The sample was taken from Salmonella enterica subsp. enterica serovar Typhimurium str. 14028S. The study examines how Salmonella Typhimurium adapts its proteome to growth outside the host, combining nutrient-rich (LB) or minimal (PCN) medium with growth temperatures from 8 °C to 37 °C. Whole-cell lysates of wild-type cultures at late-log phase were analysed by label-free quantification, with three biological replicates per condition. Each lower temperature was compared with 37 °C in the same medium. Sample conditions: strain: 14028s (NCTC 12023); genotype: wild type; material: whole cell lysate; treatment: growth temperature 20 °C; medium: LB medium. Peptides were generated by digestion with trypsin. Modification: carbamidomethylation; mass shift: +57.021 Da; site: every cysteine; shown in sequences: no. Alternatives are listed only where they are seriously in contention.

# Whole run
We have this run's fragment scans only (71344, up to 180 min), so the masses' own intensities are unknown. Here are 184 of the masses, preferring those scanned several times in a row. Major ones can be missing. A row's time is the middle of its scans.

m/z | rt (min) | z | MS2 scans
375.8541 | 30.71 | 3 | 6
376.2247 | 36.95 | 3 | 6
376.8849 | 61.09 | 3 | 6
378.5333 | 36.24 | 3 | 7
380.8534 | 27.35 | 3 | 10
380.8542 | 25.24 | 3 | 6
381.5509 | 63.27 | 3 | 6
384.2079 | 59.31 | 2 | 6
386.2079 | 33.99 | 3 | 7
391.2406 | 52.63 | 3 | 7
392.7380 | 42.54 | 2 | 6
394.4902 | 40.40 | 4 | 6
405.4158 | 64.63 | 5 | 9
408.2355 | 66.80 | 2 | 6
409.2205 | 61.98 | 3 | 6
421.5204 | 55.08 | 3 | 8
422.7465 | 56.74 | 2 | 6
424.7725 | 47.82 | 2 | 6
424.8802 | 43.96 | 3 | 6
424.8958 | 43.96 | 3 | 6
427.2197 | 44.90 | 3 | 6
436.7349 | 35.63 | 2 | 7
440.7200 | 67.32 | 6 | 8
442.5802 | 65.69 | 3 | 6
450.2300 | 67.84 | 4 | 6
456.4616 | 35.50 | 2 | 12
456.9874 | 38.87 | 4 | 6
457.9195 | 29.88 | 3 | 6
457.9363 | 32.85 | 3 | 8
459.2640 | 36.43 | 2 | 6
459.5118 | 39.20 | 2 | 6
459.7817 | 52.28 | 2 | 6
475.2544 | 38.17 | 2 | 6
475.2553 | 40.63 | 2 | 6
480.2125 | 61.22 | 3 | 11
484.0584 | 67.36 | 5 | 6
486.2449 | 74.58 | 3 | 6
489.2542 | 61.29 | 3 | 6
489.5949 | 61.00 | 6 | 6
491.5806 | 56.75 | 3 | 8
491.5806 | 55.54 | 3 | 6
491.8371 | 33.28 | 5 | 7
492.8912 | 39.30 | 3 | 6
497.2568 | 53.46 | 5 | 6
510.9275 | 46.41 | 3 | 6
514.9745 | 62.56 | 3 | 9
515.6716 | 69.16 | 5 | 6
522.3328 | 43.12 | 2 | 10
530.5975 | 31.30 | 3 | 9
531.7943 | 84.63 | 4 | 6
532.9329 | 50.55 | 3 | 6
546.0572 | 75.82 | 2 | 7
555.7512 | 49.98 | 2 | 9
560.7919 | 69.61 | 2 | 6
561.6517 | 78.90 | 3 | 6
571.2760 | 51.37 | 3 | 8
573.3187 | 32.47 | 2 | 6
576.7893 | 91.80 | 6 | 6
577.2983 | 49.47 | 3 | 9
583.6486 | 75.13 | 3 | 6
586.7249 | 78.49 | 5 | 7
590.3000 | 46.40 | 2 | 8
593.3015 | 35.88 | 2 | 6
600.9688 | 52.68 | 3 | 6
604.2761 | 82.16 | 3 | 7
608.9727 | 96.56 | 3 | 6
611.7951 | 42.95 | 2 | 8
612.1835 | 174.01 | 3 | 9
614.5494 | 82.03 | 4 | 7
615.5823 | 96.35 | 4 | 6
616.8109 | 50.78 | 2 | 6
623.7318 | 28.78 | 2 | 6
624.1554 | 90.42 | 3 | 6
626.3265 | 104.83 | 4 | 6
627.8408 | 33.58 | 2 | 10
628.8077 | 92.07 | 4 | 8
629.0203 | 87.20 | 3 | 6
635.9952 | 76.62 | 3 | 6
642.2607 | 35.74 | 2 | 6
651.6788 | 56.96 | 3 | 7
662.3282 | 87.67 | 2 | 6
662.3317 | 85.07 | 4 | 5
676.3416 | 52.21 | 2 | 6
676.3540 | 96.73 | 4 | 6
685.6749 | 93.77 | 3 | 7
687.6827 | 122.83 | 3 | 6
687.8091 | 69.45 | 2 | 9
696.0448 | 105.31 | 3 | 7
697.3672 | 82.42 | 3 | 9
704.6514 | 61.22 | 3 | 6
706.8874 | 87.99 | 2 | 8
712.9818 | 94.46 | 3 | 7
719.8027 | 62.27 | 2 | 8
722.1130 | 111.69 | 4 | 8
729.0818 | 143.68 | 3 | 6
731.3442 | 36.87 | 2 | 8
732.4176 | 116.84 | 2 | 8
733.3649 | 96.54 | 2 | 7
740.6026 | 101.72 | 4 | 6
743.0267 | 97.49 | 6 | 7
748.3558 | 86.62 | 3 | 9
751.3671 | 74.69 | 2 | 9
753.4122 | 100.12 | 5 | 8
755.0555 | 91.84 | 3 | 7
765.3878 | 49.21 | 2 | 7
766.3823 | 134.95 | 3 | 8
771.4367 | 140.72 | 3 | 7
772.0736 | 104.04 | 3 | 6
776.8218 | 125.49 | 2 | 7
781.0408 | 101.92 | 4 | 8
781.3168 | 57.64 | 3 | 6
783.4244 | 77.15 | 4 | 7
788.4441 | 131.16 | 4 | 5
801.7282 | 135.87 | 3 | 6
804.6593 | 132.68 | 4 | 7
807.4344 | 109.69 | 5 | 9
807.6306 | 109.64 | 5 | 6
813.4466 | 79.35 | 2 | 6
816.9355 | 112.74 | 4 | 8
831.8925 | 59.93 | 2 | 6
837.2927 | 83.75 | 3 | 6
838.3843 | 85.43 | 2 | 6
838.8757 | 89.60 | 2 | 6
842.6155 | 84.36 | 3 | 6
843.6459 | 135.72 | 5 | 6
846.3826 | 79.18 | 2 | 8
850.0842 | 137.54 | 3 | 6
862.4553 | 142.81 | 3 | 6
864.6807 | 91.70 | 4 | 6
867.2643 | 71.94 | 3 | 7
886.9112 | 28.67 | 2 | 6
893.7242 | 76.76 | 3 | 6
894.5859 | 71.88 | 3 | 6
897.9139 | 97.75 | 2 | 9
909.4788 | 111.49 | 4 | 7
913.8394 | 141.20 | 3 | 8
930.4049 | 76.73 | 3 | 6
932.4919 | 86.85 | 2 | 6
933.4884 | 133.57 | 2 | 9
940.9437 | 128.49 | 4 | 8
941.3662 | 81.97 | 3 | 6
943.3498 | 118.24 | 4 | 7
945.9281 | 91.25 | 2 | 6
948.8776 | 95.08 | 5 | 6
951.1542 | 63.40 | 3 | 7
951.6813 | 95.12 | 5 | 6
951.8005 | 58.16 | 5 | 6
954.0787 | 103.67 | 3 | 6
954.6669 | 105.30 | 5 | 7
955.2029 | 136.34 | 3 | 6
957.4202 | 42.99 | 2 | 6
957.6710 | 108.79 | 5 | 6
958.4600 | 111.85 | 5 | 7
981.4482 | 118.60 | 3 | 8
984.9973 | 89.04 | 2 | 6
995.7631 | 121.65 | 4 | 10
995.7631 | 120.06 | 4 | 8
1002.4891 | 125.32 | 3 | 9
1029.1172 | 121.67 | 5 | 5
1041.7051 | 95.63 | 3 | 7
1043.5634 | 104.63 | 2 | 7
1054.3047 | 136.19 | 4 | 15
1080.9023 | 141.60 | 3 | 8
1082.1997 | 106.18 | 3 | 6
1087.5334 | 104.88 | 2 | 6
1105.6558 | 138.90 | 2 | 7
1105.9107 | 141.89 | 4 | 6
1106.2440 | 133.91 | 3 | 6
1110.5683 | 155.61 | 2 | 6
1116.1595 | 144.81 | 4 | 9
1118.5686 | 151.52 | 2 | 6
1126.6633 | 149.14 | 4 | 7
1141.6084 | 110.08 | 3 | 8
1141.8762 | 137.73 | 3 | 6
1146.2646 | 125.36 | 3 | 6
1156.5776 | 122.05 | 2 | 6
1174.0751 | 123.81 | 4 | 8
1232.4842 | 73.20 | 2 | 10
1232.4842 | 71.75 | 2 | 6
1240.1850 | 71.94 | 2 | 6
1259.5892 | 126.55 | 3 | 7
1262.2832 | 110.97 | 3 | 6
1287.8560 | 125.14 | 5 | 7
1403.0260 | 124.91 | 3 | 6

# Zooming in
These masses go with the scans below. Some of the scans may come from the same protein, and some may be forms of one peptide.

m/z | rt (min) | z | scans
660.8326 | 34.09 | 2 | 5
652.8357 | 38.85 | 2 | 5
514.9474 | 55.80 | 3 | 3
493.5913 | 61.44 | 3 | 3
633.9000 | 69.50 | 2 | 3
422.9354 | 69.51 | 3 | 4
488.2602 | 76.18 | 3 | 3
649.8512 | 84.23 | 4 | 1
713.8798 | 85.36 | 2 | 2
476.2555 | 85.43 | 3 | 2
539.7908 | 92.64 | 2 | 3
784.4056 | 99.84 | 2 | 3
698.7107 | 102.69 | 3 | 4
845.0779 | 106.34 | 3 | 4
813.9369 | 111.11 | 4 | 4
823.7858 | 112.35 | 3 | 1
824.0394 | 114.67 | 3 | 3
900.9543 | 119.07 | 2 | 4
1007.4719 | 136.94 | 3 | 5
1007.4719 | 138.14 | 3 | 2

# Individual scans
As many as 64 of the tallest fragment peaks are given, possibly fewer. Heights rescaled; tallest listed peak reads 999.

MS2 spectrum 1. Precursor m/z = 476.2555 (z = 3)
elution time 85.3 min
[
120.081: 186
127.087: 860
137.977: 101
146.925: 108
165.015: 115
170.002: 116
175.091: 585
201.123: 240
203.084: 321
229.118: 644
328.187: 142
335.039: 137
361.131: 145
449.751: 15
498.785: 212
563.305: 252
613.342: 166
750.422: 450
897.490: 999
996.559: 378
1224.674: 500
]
Top hit: AMVEVFLNRGYK
Match probability: 90%
Protein: Serine hydroxymethyltransferase (glyA, P0A2E1)
Marked peaks: 120.081 Imm-F; 175.091 a2; 201.123 internal-VE-CO; 203.084 b2; 229.118 internal-VE; 328.187 internal-VEV; 498.785 y8^2; 563.305 y9^2; 750.422 y6; 897.490 y7; 996.559 y8; 1224.674 y10

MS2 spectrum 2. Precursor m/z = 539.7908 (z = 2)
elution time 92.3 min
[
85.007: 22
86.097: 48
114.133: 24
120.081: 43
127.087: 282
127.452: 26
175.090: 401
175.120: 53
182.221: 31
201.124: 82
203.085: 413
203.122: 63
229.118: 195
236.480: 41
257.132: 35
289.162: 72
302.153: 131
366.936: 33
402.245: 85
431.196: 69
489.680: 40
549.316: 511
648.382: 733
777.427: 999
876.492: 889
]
Relative to scan 1, the neutral mass is about 348.18 Da lighter. The peaks in common include that scan's b2. Shifted by that mass: scan 1's y6 to 402.245 (y3 here), y7 to 549.316 (y4 here), y8 to 648.382 (y5 here), y10 to 876.492 (y7 here).
Top hit: AMVEVFLNR
Match probability: 99%
Protein: Serine hydroxymethyltransferase (glyA, P0A2E1)
Marked peaks: 86.097 Imm-L/I; 120.081 Imm-F; 175.090 a2; 175.120 y1; 201.124 internal-VE-CO; 203.085 b2; 229.118 internal-VE; 289.162 y2; 302.153 b3; 402.245 y3; 431.196 b4; 549.316 y4; 648.382 y5; 777.427 y6; 876.492 y7

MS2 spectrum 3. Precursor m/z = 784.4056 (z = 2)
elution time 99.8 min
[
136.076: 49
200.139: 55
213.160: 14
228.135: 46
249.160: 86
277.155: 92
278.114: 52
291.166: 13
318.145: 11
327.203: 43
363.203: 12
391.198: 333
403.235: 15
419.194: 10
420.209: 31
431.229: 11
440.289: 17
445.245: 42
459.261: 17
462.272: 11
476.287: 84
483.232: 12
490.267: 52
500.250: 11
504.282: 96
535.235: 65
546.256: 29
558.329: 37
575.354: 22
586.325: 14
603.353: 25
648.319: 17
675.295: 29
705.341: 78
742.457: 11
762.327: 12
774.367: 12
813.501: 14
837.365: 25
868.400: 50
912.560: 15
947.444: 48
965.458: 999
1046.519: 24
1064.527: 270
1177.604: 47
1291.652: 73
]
Top hit: LYNIVPYGIDESGK
Match probability: 99%
Protein: Serine hydroxymethyltransferase (glyA, P0A2E1)
Marked peaks: 136.076 Imm-Y; 200.139 internal-NI-CO; 213.160 internal-IV; 228.135 internal-NI; 249.160 a2; 277.155 b2; 278.114 internal-YN; 291.166 y3; 318.145 internal-PYG; 327.203 internal-NIV; 363.203 a3; 391.198 b3; 420.209 y4; 431.229 internal-PYGI; 476.287 a4; 483.232 y9^2; 490.267 internal-YNIV; 504.282 b4; 535.235 y5; 546.256 internal-PYGID; 575.354 a5; 586.325 b5-NH3; 603.353 b5; 648.319 y6; 675.295 internal-PYGIDE; 705.341 y7; 868.400 y8; 947.444 y9-H2O; 965.458 y9; 1046.519 y10-H2O; 1064.527 y10; 1177.604 y11; 1291.652 y12

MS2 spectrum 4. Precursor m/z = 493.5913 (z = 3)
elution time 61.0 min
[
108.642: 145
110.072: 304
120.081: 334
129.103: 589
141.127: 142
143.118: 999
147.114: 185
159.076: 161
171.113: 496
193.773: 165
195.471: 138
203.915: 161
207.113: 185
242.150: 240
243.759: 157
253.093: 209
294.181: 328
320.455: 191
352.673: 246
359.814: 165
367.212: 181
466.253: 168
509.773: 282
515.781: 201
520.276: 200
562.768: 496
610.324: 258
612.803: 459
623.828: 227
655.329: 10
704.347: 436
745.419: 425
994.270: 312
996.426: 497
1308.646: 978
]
Top hit: AVALKEAM[Oxidation]EPEFK
Match probability: 99%
Protein: Serine hydroxymethyltransferase (glyA, P0A2E1)
Marked peaks: 120.081 Imm-F; 129.103 y1-H2O; 143.118 a2; 147.114 y1; 171.113 b2; 242.150 b3; 294.181 y2; 520.276 y4; 562.768 y9^2; 996.426 y8; 1308.646 y11

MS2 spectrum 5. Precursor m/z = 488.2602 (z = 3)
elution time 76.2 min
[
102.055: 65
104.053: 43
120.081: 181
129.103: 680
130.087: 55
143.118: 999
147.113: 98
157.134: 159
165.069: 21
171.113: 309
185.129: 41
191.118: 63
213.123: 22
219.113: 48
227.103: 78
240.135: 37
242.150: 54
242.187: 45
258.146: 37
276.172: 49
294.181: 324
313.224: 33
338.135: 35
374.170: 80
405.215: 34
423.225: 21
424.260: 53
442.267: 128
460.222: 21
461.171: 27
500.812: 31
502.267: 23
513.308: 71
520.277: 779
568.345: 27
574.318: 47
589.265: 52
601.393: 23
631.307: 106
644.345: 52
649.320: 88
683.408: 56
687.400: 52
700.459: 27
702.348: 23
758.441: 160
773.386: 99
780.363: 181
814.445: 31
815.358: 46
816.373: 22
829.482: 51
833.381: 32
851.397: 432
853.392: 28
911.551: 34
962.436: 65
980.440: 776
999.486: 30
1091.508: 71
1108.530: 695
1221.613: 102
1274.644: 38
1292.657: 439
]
Relative to scan 4, this peptide measures about 15.99 Da lighter. Shared peaks include that scan's b2, b3, y1, y2 and y4. Moved by the same mass: that scan's y8 to 980.440, y11 to 1292.657.
Top hit: AVALKEAMEPEFK
Match probability: 99%
Protein: Serine hydroxymethyltransferase (glyA, P0A2E1)
Marked peaks: 102.055 Imm-E; 104.053 Imm-M; 120.081 Imm-F; 129.103 y1-H2O; 130.087 y1-NH3; 143.118 a2; 147.113 y1; 157.134 internal-AL-CO; 171.113 b2; 185.129 internal-AL; 227.103 internal-EP; 240.135 internal-KE-H2O; 242.150 b3; 242.187 internal-LK; 258.146 internal-KE; 276.172 y2-H2O; 294.181 y2; 313.224 internal-ALK; 374.170 internal-PEF; 405.215 y3-H2O; 423.225 y3; 442.267 internal-ALKE; 460.222 internal-KEAM; 461.171 internal-EAME; 502.267 y4-H2O; 520.277 y4; 631.307 y5-H2O; 649.320 y5; 683.408 b7; 780.363 y6; 814.445 b8; 833.381 y7-H2O; 851.397 y7; 962.436 y8-H2O; 980.440 y8; 1091.508 y9-NH3; 1108.530 y9; 1221.613 y10; 1274.644 y11-H2O; 1292.657 y11

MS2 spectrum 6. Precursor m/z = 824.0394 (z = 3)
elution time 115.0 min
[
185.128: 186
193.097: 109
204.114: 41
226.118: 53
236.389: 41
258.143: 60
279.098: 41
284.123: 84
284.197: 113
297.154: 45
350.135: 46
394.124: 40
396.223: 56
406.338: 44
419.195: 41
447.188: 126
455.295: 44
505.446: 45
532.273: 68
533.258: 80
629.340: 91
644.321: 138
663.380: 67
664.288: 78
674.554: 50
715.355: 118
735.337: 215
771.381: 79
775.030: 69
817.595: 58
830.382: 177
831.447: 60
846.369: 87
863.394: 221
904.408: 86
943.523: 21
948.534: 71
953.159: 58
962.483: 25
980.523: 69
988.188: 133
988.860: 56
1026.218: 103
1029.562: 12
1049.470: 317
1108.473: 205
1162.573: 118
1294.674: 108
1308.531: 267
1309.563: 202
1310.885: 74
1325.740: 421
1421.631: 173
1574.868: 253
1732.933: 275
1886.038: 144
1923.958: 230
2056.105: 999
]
Top hit: REMNIADYDAELWQAMEQEK
Match probability: 99%
Protein: Serine hydroxymethyltransferase (glyA, P0A2E1)
Marked peaks: 258.143 y2-H2O; 350.135 internal-ADY; 394.124 internal-DYD; 533.258 y4; 644.321 b5; 664.288 y5; 715.355 b6; 735.337 y6; 830.382 b7; 846.369 y7-NH3; 863.394 y7; 1049.470 y8; 1108.473 b9; 1162.573 y9; 1308.531 b11; 1421.631 b12

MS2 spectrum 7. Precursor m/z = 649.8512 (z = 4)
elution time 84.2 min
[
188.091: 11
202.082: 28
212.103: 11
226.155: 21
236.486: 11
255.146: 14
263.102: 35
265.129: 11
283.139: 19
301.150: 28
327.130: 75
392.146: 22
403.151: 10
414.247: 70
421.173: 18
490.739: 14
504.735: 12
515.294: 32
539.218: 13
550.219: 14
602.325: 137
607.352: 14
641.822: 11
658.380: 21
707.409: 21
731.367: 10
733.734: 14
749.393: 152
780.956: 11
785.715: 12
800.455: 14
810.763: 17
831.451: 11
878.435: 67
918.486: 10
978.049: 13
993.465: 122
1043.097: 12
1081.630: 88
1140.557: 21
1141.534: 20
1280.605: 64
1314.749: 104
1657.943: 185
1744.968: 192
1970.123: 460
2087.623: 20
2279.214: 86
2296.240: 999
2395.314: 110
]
Top hit: NSVPNDPKSPFVTSGIRIGSPAVTR
Match probability: 90%
Protein: Serine hydroxymethyltransferase (glyA, P0A2E1)
Marked peaks: 202.082 b2; 212.103 internal-PN; 226.155 internal-PK; 283.139 b3-H2O; 301.150 b3; 327.130 internal-PND; 607.352 y12^2; 641.822 b12^2; 707.409 y14^2; 733.734 y21^3; 780.956 y15^2; 800.455 y8; 1314.749 y13; 1657.943 y16; 1744.968 y17; 1970.123 y19; 2279.214 y22-NH3; 2296.240 y22; 2395.314 y23
Probable second peptide in the scan: SAFDEFSTPAAR, 2+, precursor 649.81. Ions: 414.247 y4; 421.173 b4; 515.294 y5; 602.325 y6; 749.393 y7; 878.435 y8; 993.465 y9

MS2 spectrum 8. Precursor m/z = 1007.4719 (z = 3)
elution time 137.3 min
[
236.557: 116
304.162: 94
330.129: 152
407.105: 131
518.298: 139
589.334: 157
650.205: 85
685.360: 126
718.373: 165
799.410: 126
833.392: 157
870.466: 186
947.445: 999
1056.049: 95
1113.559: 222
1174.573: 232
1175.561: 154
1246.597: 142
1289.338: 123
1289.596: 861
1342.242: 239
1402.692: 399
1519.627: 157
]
Top hit: EAEVKELAGWMCDVLDNINDEATIER
Match probability: 99%
Protein: Serine hydroxymethyltransferase (glyA, P0A2E1)
Marked peaks: 304.162 y2; 330.129 b3; 407.105 internal-MCD; 518.298 y4; 589.334 y5; 718.373 y6; 799.410 b7; 833.392 y7; 870.466 b8; 947.445 y8; 1113.559 b10; 1174.573 y10; 1289.596 y11; 1402.692 y12; 1519.627 b13

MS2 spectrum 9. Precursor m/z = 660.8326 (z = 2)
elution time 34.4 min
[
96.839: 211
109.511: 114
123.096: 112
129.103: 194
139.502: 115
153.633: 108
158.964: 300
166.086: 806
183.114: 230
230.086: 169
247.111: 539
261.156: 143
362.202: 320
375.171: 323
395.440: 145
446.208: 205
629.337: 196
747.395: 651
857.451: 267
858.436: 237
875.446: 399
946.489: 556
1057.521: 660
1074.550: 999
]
Top hit: VM[Oxidation]QAQGSQLTNK
Match probability: 99%
Protein: Serine hydroxymethyltransferase (glyA, P0A2E1)
Marked peaks: 129.103 y1-H2O; 183.114 b2-CH4SO; 247.111 b2; 261.156 y2; 362.202 y3; 375.171 b3; 446.208 b4; 747.395 y7; 857.451 y8-H2O; 858.436 y8-NH3; 875.446 y8; 946.489 y9; 1057.521 y10-NH3; 1074.550 y10

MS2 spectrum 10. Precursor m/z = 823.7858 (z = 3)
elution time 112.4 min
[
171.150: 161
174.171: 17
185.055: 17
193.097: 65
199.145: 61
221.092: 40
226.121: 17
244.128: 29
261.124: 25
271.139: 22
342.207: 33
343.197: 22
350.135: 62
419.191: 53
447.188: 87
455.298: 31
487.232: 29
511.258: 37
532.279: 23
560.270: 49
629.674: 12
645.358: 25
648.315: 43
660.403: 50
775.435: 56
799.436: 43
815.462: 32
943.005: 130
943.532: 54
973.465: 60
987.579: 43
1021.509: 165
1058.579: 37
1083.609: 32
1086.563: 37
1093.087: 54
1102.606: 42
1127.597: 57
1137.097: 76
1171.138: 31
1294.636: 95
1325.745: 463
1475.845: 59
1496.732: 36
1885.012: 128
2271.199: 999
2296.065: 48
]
Top hit: VVSGGTENHLFLLDLVDKNLTGK
Match probability: 90%
Protein: Serine hydroxymethyltransferase (glyA, P0A2E1)
Marked peaks: 171.150 a2; 199.145 b2; 244.128 internal-DK; 343.197 b4; 660.403 y6; 775.435 y7; 987.579 y9; 1102.606 y10; 1127.597 y21-NH3^2; 1475.845 y13; 2271.199 y21
Probable second peptide in the scan: GYEFINDIKGGVIPGEYIPAVDKGIQEQLK, 4+, precursor 823.44. Ions: 221.092 b2; 350.135 b3; 645.358 y5; 815.462 y7; 1058.579 y9; 1325.745 y12; 1885.012 y17

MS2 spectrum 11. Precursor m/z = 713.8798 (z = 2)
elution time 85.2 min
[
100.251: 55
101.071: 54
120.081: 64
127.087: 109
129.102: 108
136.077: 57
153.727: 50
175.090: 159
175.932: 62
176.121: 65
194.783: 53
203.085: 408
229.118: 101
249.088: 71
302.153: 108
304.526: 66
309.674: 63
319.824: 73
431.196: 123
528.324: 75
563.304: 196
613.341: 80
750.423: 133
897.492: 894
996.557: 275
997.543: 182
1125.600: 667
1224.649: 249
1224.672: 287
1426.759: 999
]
Same neutral mass as scan 1, at another charge and at about the same time. The peaks in common include that scan's b2, y6, y7, y8, y9^2 and y10.
Top hit: AMVEVFLNRGYK
Match probability: 90%
Protein: Serine hydroxymethyltransferase (glyA, P0A2E1)
Marked peaks: 120.081 Imm-F; 129.102 y1-H2O; 136.077 Imm-Y; 175.090 a2; 203.085 b2; 229.118 internal-VE; 302.153 b3; 431.196 b4; 563.304 y9^2; 750.423 y6; 897.492 y7; 996.557 y8; 1125.600 y9; 1224.672 y10

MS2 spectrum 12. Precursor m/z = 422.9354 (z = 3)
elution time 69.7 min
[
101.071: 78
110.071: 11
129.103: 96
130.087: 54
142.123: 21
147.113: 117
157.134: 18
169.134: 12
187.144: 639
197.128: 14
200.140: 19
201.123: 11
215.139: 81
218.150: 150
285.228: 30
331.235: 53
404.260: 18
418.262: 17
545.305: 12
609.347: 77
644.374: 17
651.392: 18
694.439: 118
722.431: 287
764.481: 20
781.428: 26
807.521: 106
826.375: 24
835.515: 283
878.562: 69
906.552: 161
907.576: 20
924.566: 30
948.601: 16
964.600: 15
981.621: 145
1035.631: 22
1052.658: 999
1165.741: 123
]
Top hit: TLAGPRGGLILAK
Match probability: 99%
Protein: Serine hydroxymethyltransferase (glyA, P0A2E1)
Marked peaks: 129.103 y1-H2O; 130.087 y1-NH3; 147.113 y1; 187.144 a2; 197.128 b2-H2O; 200.140 y2-H2O; 201.123 y2-NH3; 215.139 b2; 218.150 y2; 331.235 y3; 907.576 y9-NH3; 964.600 y10-NH3; 981.621 y10; 1035.631 y11-NH3; 1052.658 y11; 1165.741 y12

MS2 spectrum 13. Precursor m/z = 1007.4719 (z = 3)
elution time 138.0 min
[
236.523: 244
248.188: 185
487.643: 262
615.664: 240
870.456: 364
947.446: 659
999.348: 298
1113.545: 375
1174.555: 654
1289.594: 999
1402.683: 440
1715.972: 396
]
Same precursor as scan 8. Recurring here: scan 8's b8, b10, y8, y10, y11 and y12.
Top hit: EAEVKELAGWMCDVLDNINDEATIER
Match probability: 60%
Competing matches: something unlisted (confidence 40%)
Protein: Serine hydroxymethyltransferase (glyA, P0A2E1), if the peptide is right
Marked peaks: 870.456 b8; 947.446 y8; 1113.545 b10; 1174.555 y10; 1289.594 y11; 1402.683 y12

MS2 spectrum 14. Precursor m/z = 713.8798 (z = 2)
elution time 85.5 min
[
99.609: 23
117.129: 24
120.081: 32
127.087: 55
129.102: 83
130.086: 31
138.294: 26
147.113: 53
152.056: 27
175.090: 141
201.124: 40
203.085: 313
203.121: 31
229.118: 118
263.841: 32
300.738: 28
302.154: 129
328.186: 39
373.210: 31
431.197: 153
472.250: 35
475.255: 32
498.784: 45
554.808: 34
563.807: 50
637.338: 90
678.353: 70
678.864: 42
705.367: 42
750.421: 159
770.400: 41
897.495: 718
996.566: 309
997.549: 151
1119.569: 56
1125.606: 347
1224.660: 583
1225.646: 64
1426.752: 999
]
Same precursor as scan 11 and at about the same time. Shared peaks include that scan's b2, b3, b4, y6, y7, y8, y9 and y10.
Top hit: AMVEVFLNRGYK
Match probability: 99%
Protein: Serine hydroxymethyltransferase (glyA, P0A2E1)
Marked peaks: 120.081 Imm-F; 129.102 y1-H2O; 130.086 y1-NH3; 147.113 y1; 175.090 a2; 201.124 internal-VE-CO; 203.085 b2; 229.118 internal-VE; 302.154 b3; 328.186 internal-VEV; 431.197 b4; 475.255 internal-VEVF; 498.784 y8^2; 637.338 y5; 678.353 y11^2; 705.367 precursor-NH3^2; 750.421 y6; 897.495 y7; 996.566 y8; 1125.606 y9; 1224.660 y10; 1426.752 precursor

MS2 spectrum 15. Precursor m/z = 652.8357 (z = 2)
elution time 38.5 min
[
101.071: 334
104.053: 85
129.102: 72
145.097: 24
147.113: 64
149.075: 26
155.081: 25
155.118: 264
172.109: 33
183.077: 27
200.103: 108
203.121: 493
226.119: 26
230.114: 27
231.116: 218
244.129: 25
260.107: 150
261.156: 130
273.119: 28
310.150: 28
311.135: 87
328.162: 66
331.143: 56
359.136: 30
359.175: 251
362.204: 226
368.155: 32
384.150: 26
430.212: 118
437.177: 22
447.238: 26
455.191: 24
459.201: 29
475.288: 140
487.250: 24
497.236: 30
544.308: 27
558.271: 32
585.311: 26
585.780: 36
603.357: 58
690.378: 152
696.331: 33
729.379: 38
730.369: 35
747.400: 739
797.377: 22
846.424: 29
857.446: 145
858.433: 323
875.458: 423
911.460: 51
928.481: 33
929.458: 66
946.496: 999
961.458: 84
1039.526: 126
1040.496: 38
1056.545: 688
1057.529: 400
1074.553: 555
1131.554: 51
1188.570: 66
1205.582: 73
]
Against scan 9, the neutral mass is about 15.99 Da lighter. Recurring here: that scan's y2, y3, y7, y8, y9 and y10. Shifted by that mass: scan 9's b2 to 231.116, b3 to 359.175, b4 to 430.212.
Top hit: VMQAQGSQLTNK
Match probability: 99%
Protein: Serine hydroxymethyltransferase (glyA, P0A2E1)
Marked peaks: 101.071 Imm-Q; 104.053 Imm-M; 129.102 y1-H2O; 147.113 y1; 172.109 internal-QA-CO; 200.103 internal-QA; 203.121 a2; 231.116 b2; 244.129 y2-NH3; 260.107 internal-MQ; 261.156 y2; 273.119 internal-QGS; 328.162 internal-QAQ; 331.143 internal-MQA; 359.175 b3; 362.204 y3; 430.212 b4; 459.201 internal-MQAQ; 475.288 y4; 558.271 b5; 690.378 y6; 730.369 y7-NH3; 747.400 y7; 857.446 y8-H2O; 858.433 y8-NH3; 875.458 y8; 928.481 y9-H2O; 946.496 y9; 1056.545 y10-H2O; 1057.529 y10-NH3; 1074.553 y10; 1188.570 y11-NH3

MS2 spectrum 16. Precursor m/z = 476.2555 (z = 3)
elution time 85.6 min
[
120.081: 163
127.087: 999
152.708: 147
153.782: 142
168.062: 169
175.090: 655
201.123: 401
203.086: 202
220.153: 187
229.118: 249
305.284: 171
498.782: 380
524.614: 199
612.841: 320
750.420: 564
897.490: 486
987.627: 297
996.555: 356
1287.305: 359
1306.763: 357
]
The same precursor as scan 1 and at about the same time. Shared peaks include that scan's b2, y6, y7, y8 and y8^2.
Top hit: AMVEVFLNRGYK
Match probability: 90%
Protein: Serine hydroxymethyltransferase (glyA, P0A2E1)
Marked peaks: 120.081 Imm-F; 175.090 a2; 201.123 internal-VE-CO; 203.086 b2; 229.118 internal-VE; 498.782 y8^2; 612.841 y10^2; 750.420 y6; 897.490 y7; 996.555 y8

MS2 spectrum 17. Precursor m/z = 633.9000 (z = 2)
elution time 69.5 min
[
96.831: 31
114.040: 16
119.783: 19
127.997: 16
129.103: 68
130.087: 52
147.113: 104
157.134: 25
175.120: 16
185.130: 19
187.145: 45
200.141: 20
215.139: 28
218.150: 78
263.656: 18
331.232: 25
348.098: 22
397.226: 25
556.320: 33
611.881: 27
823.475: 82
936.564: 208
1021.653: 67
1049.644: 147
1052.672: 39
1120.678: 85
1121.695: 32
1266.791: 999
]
Same neutral mass as scan 12, in a different charge state and at about the same time. Shared peaks include scan 12's b2, y1, y2, y3 and y11.
Top hit: TLAGPRGGLILAK
Match probability: 90%
Protein: Serine hydroxymethyltransferase (glyA, P0A2E1)
Marked peaks: 129.103 y1-H2O; 130.087 y1-NH3; 147.113 y1; 187.145 a2; 200.141 y2-H2O; 215.139 b2; 218.150 y2; 331.232 y3; 823.475 b9; 936.564 b10; 1021.653 a11; 1049.644 b11; 1052.672 y11; 1120.678 b12; 1266.791 precursor

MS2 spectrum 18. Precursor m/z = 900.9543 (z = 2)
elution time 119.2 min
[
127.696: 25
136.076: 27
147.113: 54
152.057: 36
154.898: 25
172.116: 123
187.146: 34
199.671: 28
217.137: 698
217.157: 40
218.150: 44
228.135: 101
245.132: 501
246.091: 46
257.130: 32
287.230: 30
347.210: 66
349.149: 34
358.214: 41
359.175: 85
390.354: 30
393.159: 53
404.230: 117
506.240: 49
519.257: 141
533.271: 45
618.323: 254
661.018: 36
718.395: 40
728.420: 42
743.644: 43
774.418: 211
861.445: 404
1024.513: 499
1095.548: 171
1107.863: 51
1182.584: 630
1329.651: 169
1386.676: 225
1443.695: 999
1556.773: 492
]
Top hit: MIIGGFSAYSGVVDWAK
Match probability: 99%
Protein: Serine hydroxymethyltransferase (glyA, P0A2E1)
Marked peaks: 136.076 Imm-Y; 147.113 y1; 217.137 a2; 218.150 y2; 228.135 internal-IGG; 245.132 b2; 349.149 internal-GGFS; 358.214 b3; 404.230 y3; 519.257 y4; 618.323 y5; 774.418 y7; 861.445 y8; 1024.513 y9; 1095.548 y10; 1182.584 y11; 1329.651 y12; 1386.676 y13; 1443.695 y14; 1556.773 y15

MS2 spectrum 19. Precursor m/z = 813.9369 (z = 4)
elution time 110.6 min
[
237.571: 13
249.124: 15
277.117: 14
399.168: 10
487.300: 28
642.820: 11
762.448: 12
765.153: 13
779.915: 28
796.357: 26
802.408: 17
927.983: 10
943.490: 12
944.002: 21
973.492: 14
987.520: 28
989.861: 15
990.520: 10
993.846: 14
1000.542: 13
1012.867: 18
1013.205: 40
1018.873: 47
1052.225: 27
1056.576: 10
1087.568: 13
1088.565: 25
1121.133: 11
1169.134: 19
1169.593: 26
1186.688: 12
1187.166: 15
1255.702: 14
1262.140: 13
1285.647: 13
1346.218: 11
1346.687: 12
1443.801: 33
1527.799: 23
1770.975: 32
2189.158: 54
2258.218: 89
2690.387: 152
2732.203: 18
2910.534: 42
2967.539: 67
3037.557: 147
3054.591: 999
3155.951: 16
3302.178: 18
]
Compared with scan 10, the neutral mass is about 783.38 Da heavier. Shifted by that mass: that scan's y6 to 1443.801 (y14 here), y9 to 1770.975 (y17 here), y21 to 3054.591 (y29 here).
Top hit: VVSGGTENHLFLLDLVDKNLTGKEADAALGR
Match probability: 90%
Protein: Serine hydroxymethyltransferase (glyA, P0A2E1)
Marked peaks: 487.300 y5; 779.915 y15^2; 802.408 y8; 943.490 y18^2; 987.520 y10; 989.861 y28^3; 1018.873 y29^3; 1056.576 y20^2; 1088.565 y11; 1121.133 y21-H2O^2; 1443.801 y14; 1527.799 y29^2; 1770.975 y17; 2910.534 y27; 2967.539 y28; 3037.557 y29-NH3; 3054.591 y29

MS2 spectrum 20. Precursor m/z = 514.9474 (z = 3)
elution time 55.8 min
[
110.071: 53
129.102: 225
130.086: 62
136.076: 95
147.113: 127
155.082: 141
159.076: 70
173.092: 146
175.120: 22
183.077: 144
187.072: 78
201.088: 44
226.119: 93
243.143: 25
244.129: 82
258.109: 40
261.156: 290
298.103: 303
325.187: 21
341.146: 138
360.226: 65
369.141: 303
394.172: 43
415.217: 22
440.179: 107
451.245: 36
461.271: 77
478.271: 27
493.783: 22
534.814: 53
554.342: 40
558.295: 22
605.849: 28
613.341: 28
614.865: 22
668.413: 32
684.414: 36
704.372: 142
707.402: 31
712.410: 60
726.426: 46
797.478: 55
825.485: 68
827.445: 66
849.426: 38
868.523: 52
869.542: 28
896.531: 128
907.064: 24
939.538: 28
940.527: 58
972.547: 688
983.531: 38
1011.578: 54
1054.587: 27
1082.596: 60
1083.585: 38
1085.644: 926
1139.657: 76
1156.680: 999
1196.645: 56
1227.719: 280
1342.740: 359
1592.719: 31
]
Top hit: EADAALGRANITVNK
Match probability: 99%
Protein: Serine hydroxymethyltransferase (glyA, P0A2E1)
Marked peaks: 129.102 y1-H2O; 130.086 y1-NH3; 147.113 y1; 159.076 internal-AD-CO; 173.092 a2; 183.077 b2-H2O; 187.072 internal-AD; 201.088 b2; 243.143 y2-H2O; 244.129 y2-NH3; 258.109 internal-ADA; 261.156 y2; 298.103 b3-H2O; 360.226 y3; 369.141 b4-H2O; 440.179 b5-H2O; 461.271 y4; 478.271 y9-NH3^2; 534.814 y10-NH3^2; 605.849 y12-NH3^2; 707.402 y14^2; 972.547 y9; 1085.644 y10; 1139.657 y11-NH3; 1156.680 y11; 1227.719 y12; 1342.740 y13

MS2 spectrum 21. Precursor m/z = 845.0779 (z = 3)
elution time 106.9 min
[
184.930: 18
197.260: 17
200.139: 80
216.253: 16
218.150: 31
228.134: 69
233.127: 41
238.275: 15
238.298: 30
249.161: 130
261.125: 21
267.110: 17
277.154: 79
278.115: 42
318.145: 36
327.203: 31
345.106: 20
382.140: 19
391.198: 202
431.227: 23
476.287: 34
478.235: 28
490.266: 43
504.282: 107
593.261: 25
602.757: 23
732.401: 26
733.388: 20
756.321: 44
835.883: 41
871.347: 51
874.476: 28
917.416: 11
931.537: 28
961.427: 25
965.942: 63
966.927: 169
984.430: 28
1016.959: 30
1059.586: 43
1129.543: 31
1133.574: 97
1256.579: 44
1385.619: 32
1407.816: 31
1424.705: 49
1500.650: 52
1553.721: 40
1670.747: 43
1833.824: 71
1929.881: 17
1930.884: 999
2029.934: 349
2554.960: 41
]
Compared with scan 3, the neutral mass is about 965.42 Da heavier. Shared peaks include scan 3's b2, b3 and b4. Shifted by that mass: scan 3's y3 to 1256.579 (y11 here), y4 to 1385.619 (y12 here), y5 to 1500.650 (y13 here), y7 to 1670.747 (y15 here), y8 to 1833.824 (y16 here).
Top hit: LYNIVPYGIDESGKIDYDEMAK
Match probability: 99%
Protein: Serine hydroxymethyltransferase (glyA, P0A2E1)
Marked peaks: 200.139 y2-H2O; 218.150 y2; 228.134 internal-NI; 233.127 internal-PY-CO; 249.161 a2; 261.125 internal-PY; 277.154 b2; 278.115 internal-YN; 318.145 internal-PYG; 327.203 internal-NIV; 391.198 b3; 431.227 internal-PYGI; 476.287 a4; 478.235 y4; 490.266 internal-YNIV; 504.282 b4; 593.261 y5; 756.321 y6; 835.883 y15^2; 871.347 y7; 917.416 y16^2; 965.942 y17^2; 984.430 y8; 1256.579 y11; 1385.619 y12; 1500.650 y13; 1670.747 y15; 1833.824 y16; 1930.884 y17; 2029.934 y18

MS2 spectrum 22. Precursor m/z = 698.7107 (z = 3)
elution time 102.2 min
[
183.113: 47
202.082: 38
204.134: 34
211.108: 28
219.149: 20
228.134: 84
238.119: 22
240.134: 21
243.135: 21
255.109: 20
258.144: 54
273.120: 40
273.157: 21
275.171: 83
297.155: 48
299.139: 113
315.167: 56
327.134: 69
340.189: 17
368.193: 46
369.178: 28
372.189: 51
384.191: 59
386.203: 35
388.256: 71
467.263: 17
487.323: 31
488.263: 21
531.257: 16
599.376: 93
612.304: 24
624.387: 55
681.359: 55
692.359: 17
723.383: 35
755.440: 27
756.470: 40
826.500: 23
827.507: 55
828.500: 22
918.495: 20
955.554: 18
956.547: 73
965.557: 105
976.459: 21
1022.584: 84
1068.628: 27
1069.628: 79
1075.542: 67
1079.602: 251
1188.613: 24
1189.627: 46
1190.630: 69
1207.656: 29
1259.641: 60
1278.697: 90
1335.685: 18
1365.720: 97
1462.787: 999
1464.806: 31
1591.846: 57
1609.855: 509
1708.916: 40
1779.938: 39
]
Top hit: LNSAVFPSAQGGPLMHVIAGK
Match probability: 99%
Protein: Serine hydroxymethyltransferase (glyA, P0A2E1)
Marked peaks: 202.082 internal-NS; 204.134 y2; 211.108 b2-NH3; 228.134 b2; 255.109 internal-NSA-H2O; 258.144 y3-NH3; 273.120 internal-NSA; 275.171 y3; 297.155 b3-H2O; 315.167 b3; 368.193 b4-H2O; 369.178 b4-NH3; 372.189 internal-NSAV; 386.203 b4; 388.256 y4; 467.263 b5-H2O; 487.323 y5; 624.387 y6; 723.383 y15-NH3^2; 965.557 y9; 1022.584 y10; 1079.602 y11; 1190.630 y12-NH3; 1207.656 y12; 1278.697 y13; 1365.720 y14; 1462.787 y15; 1591.846 y16-H2O; 1609.855 y16; 1708.916 y17; 1779.938 y18

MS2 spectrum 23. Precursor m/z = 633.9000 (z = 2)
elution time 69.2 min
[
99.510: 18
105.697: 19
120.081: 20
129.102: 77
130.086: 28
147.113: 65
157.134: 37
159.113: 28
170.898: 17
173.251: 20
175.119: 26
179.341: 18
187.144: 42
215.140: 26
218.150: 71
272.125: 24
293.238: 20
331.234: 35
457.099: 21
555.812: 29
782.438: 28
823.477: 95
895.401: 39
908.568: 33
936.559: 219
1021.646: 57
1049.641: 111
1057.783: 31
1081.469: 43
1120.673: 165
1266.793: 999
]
Same precursor as scan 17 and at about the same time. The peaks in common include that scan's b2, b9, b10, b11, b12, y1, y2 and y3.
Top hit: TLAGPRGGLILAK
Match probability: 90%
Protein: Serine hydroxymethyltransferase (glyA, P0A2E1)
Marked peaks: 129.102 y1-H2O; 130.086 y1-NH3; 147.113 y1; 187.144 a2; 215.140 b2; 218.150 y2; 331.234 y3; 823.477 b9; 908.568 a10; 936.559 b10; 1021.646 a11; 1049.641 b11; 1120.673 b12; 1266.793 precursor

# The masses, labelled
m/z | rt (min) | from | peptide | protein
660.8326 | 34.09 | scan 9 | VM[Oxidation]QAQGSQLTNK | glyA
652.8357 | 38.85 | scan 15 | VMQAQGSQLTNK | glyA
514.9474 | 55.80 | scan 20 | EADAALGRANITVNK | glyA
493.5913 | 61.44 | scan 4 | AVALKEAM[Oxidation]EPEFK | glyA
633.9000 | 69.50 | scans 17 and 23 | TLAGPRGGLILAK | glyA
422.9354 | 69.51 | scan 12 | TLAGPRGGLILAK | glyA
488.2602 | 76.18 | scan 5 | AVALKEAMEPEFK | glyA
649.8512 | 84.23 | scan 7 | NSVPNDPKSPFVTSGIRIGSPAVTR | glyA
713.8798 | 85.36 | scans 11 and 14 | AMVEVFLNRGYK | glyA
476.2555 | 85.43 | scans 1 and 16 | AMVEVFLNRGYK | glyA
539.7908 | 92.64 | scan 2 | AMVEVFLNR | glyA
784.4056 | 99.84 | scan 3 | LYNIVPYGIDESGK | glyA
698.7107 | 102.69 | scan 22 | LNSAVFPSAQGGPLMHVIAGK | glyA
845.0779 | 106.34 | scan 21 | LYNIVPYGIDESGKIDYDEMAK | glyA
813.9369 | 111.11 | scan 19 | VVSGGTENHLFLLDLVDKNLTGKEADAALGR | glyA
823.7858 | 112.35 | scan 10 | VVSGGTENHLFLLDLVDKNLTGK | glyA
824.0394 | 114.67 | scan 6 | REMNIADYDAELWQAMEQEK | glyA
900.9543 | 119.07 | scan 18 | MIIGGFSAYSGVVDWAK | glyA
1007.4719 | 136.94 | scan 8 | EAEVKELAGWMCDVLDNINDEATIER | glyA
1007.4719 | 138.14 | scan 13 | EAEVKELAGWMCDVLDNINDEATIER (uncertain) | glyA, if the peptide is right

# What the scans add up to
- Scans 1, 2, 3, 4, 5, 6, 7, 8, 9, 10, 11, 12, 14, 15, 16, 17, 18, 19, 20, 21, 22 and 23: 15 peptides of Serine hydroxymethyltransferase (glyA, P0A2E1). These scans cover residues 4-23, 43-54, 139-160, 169-185, 230-242, 252-285, 297-371 and 376-401 of its 417 residues. Scan 13 may belong here too.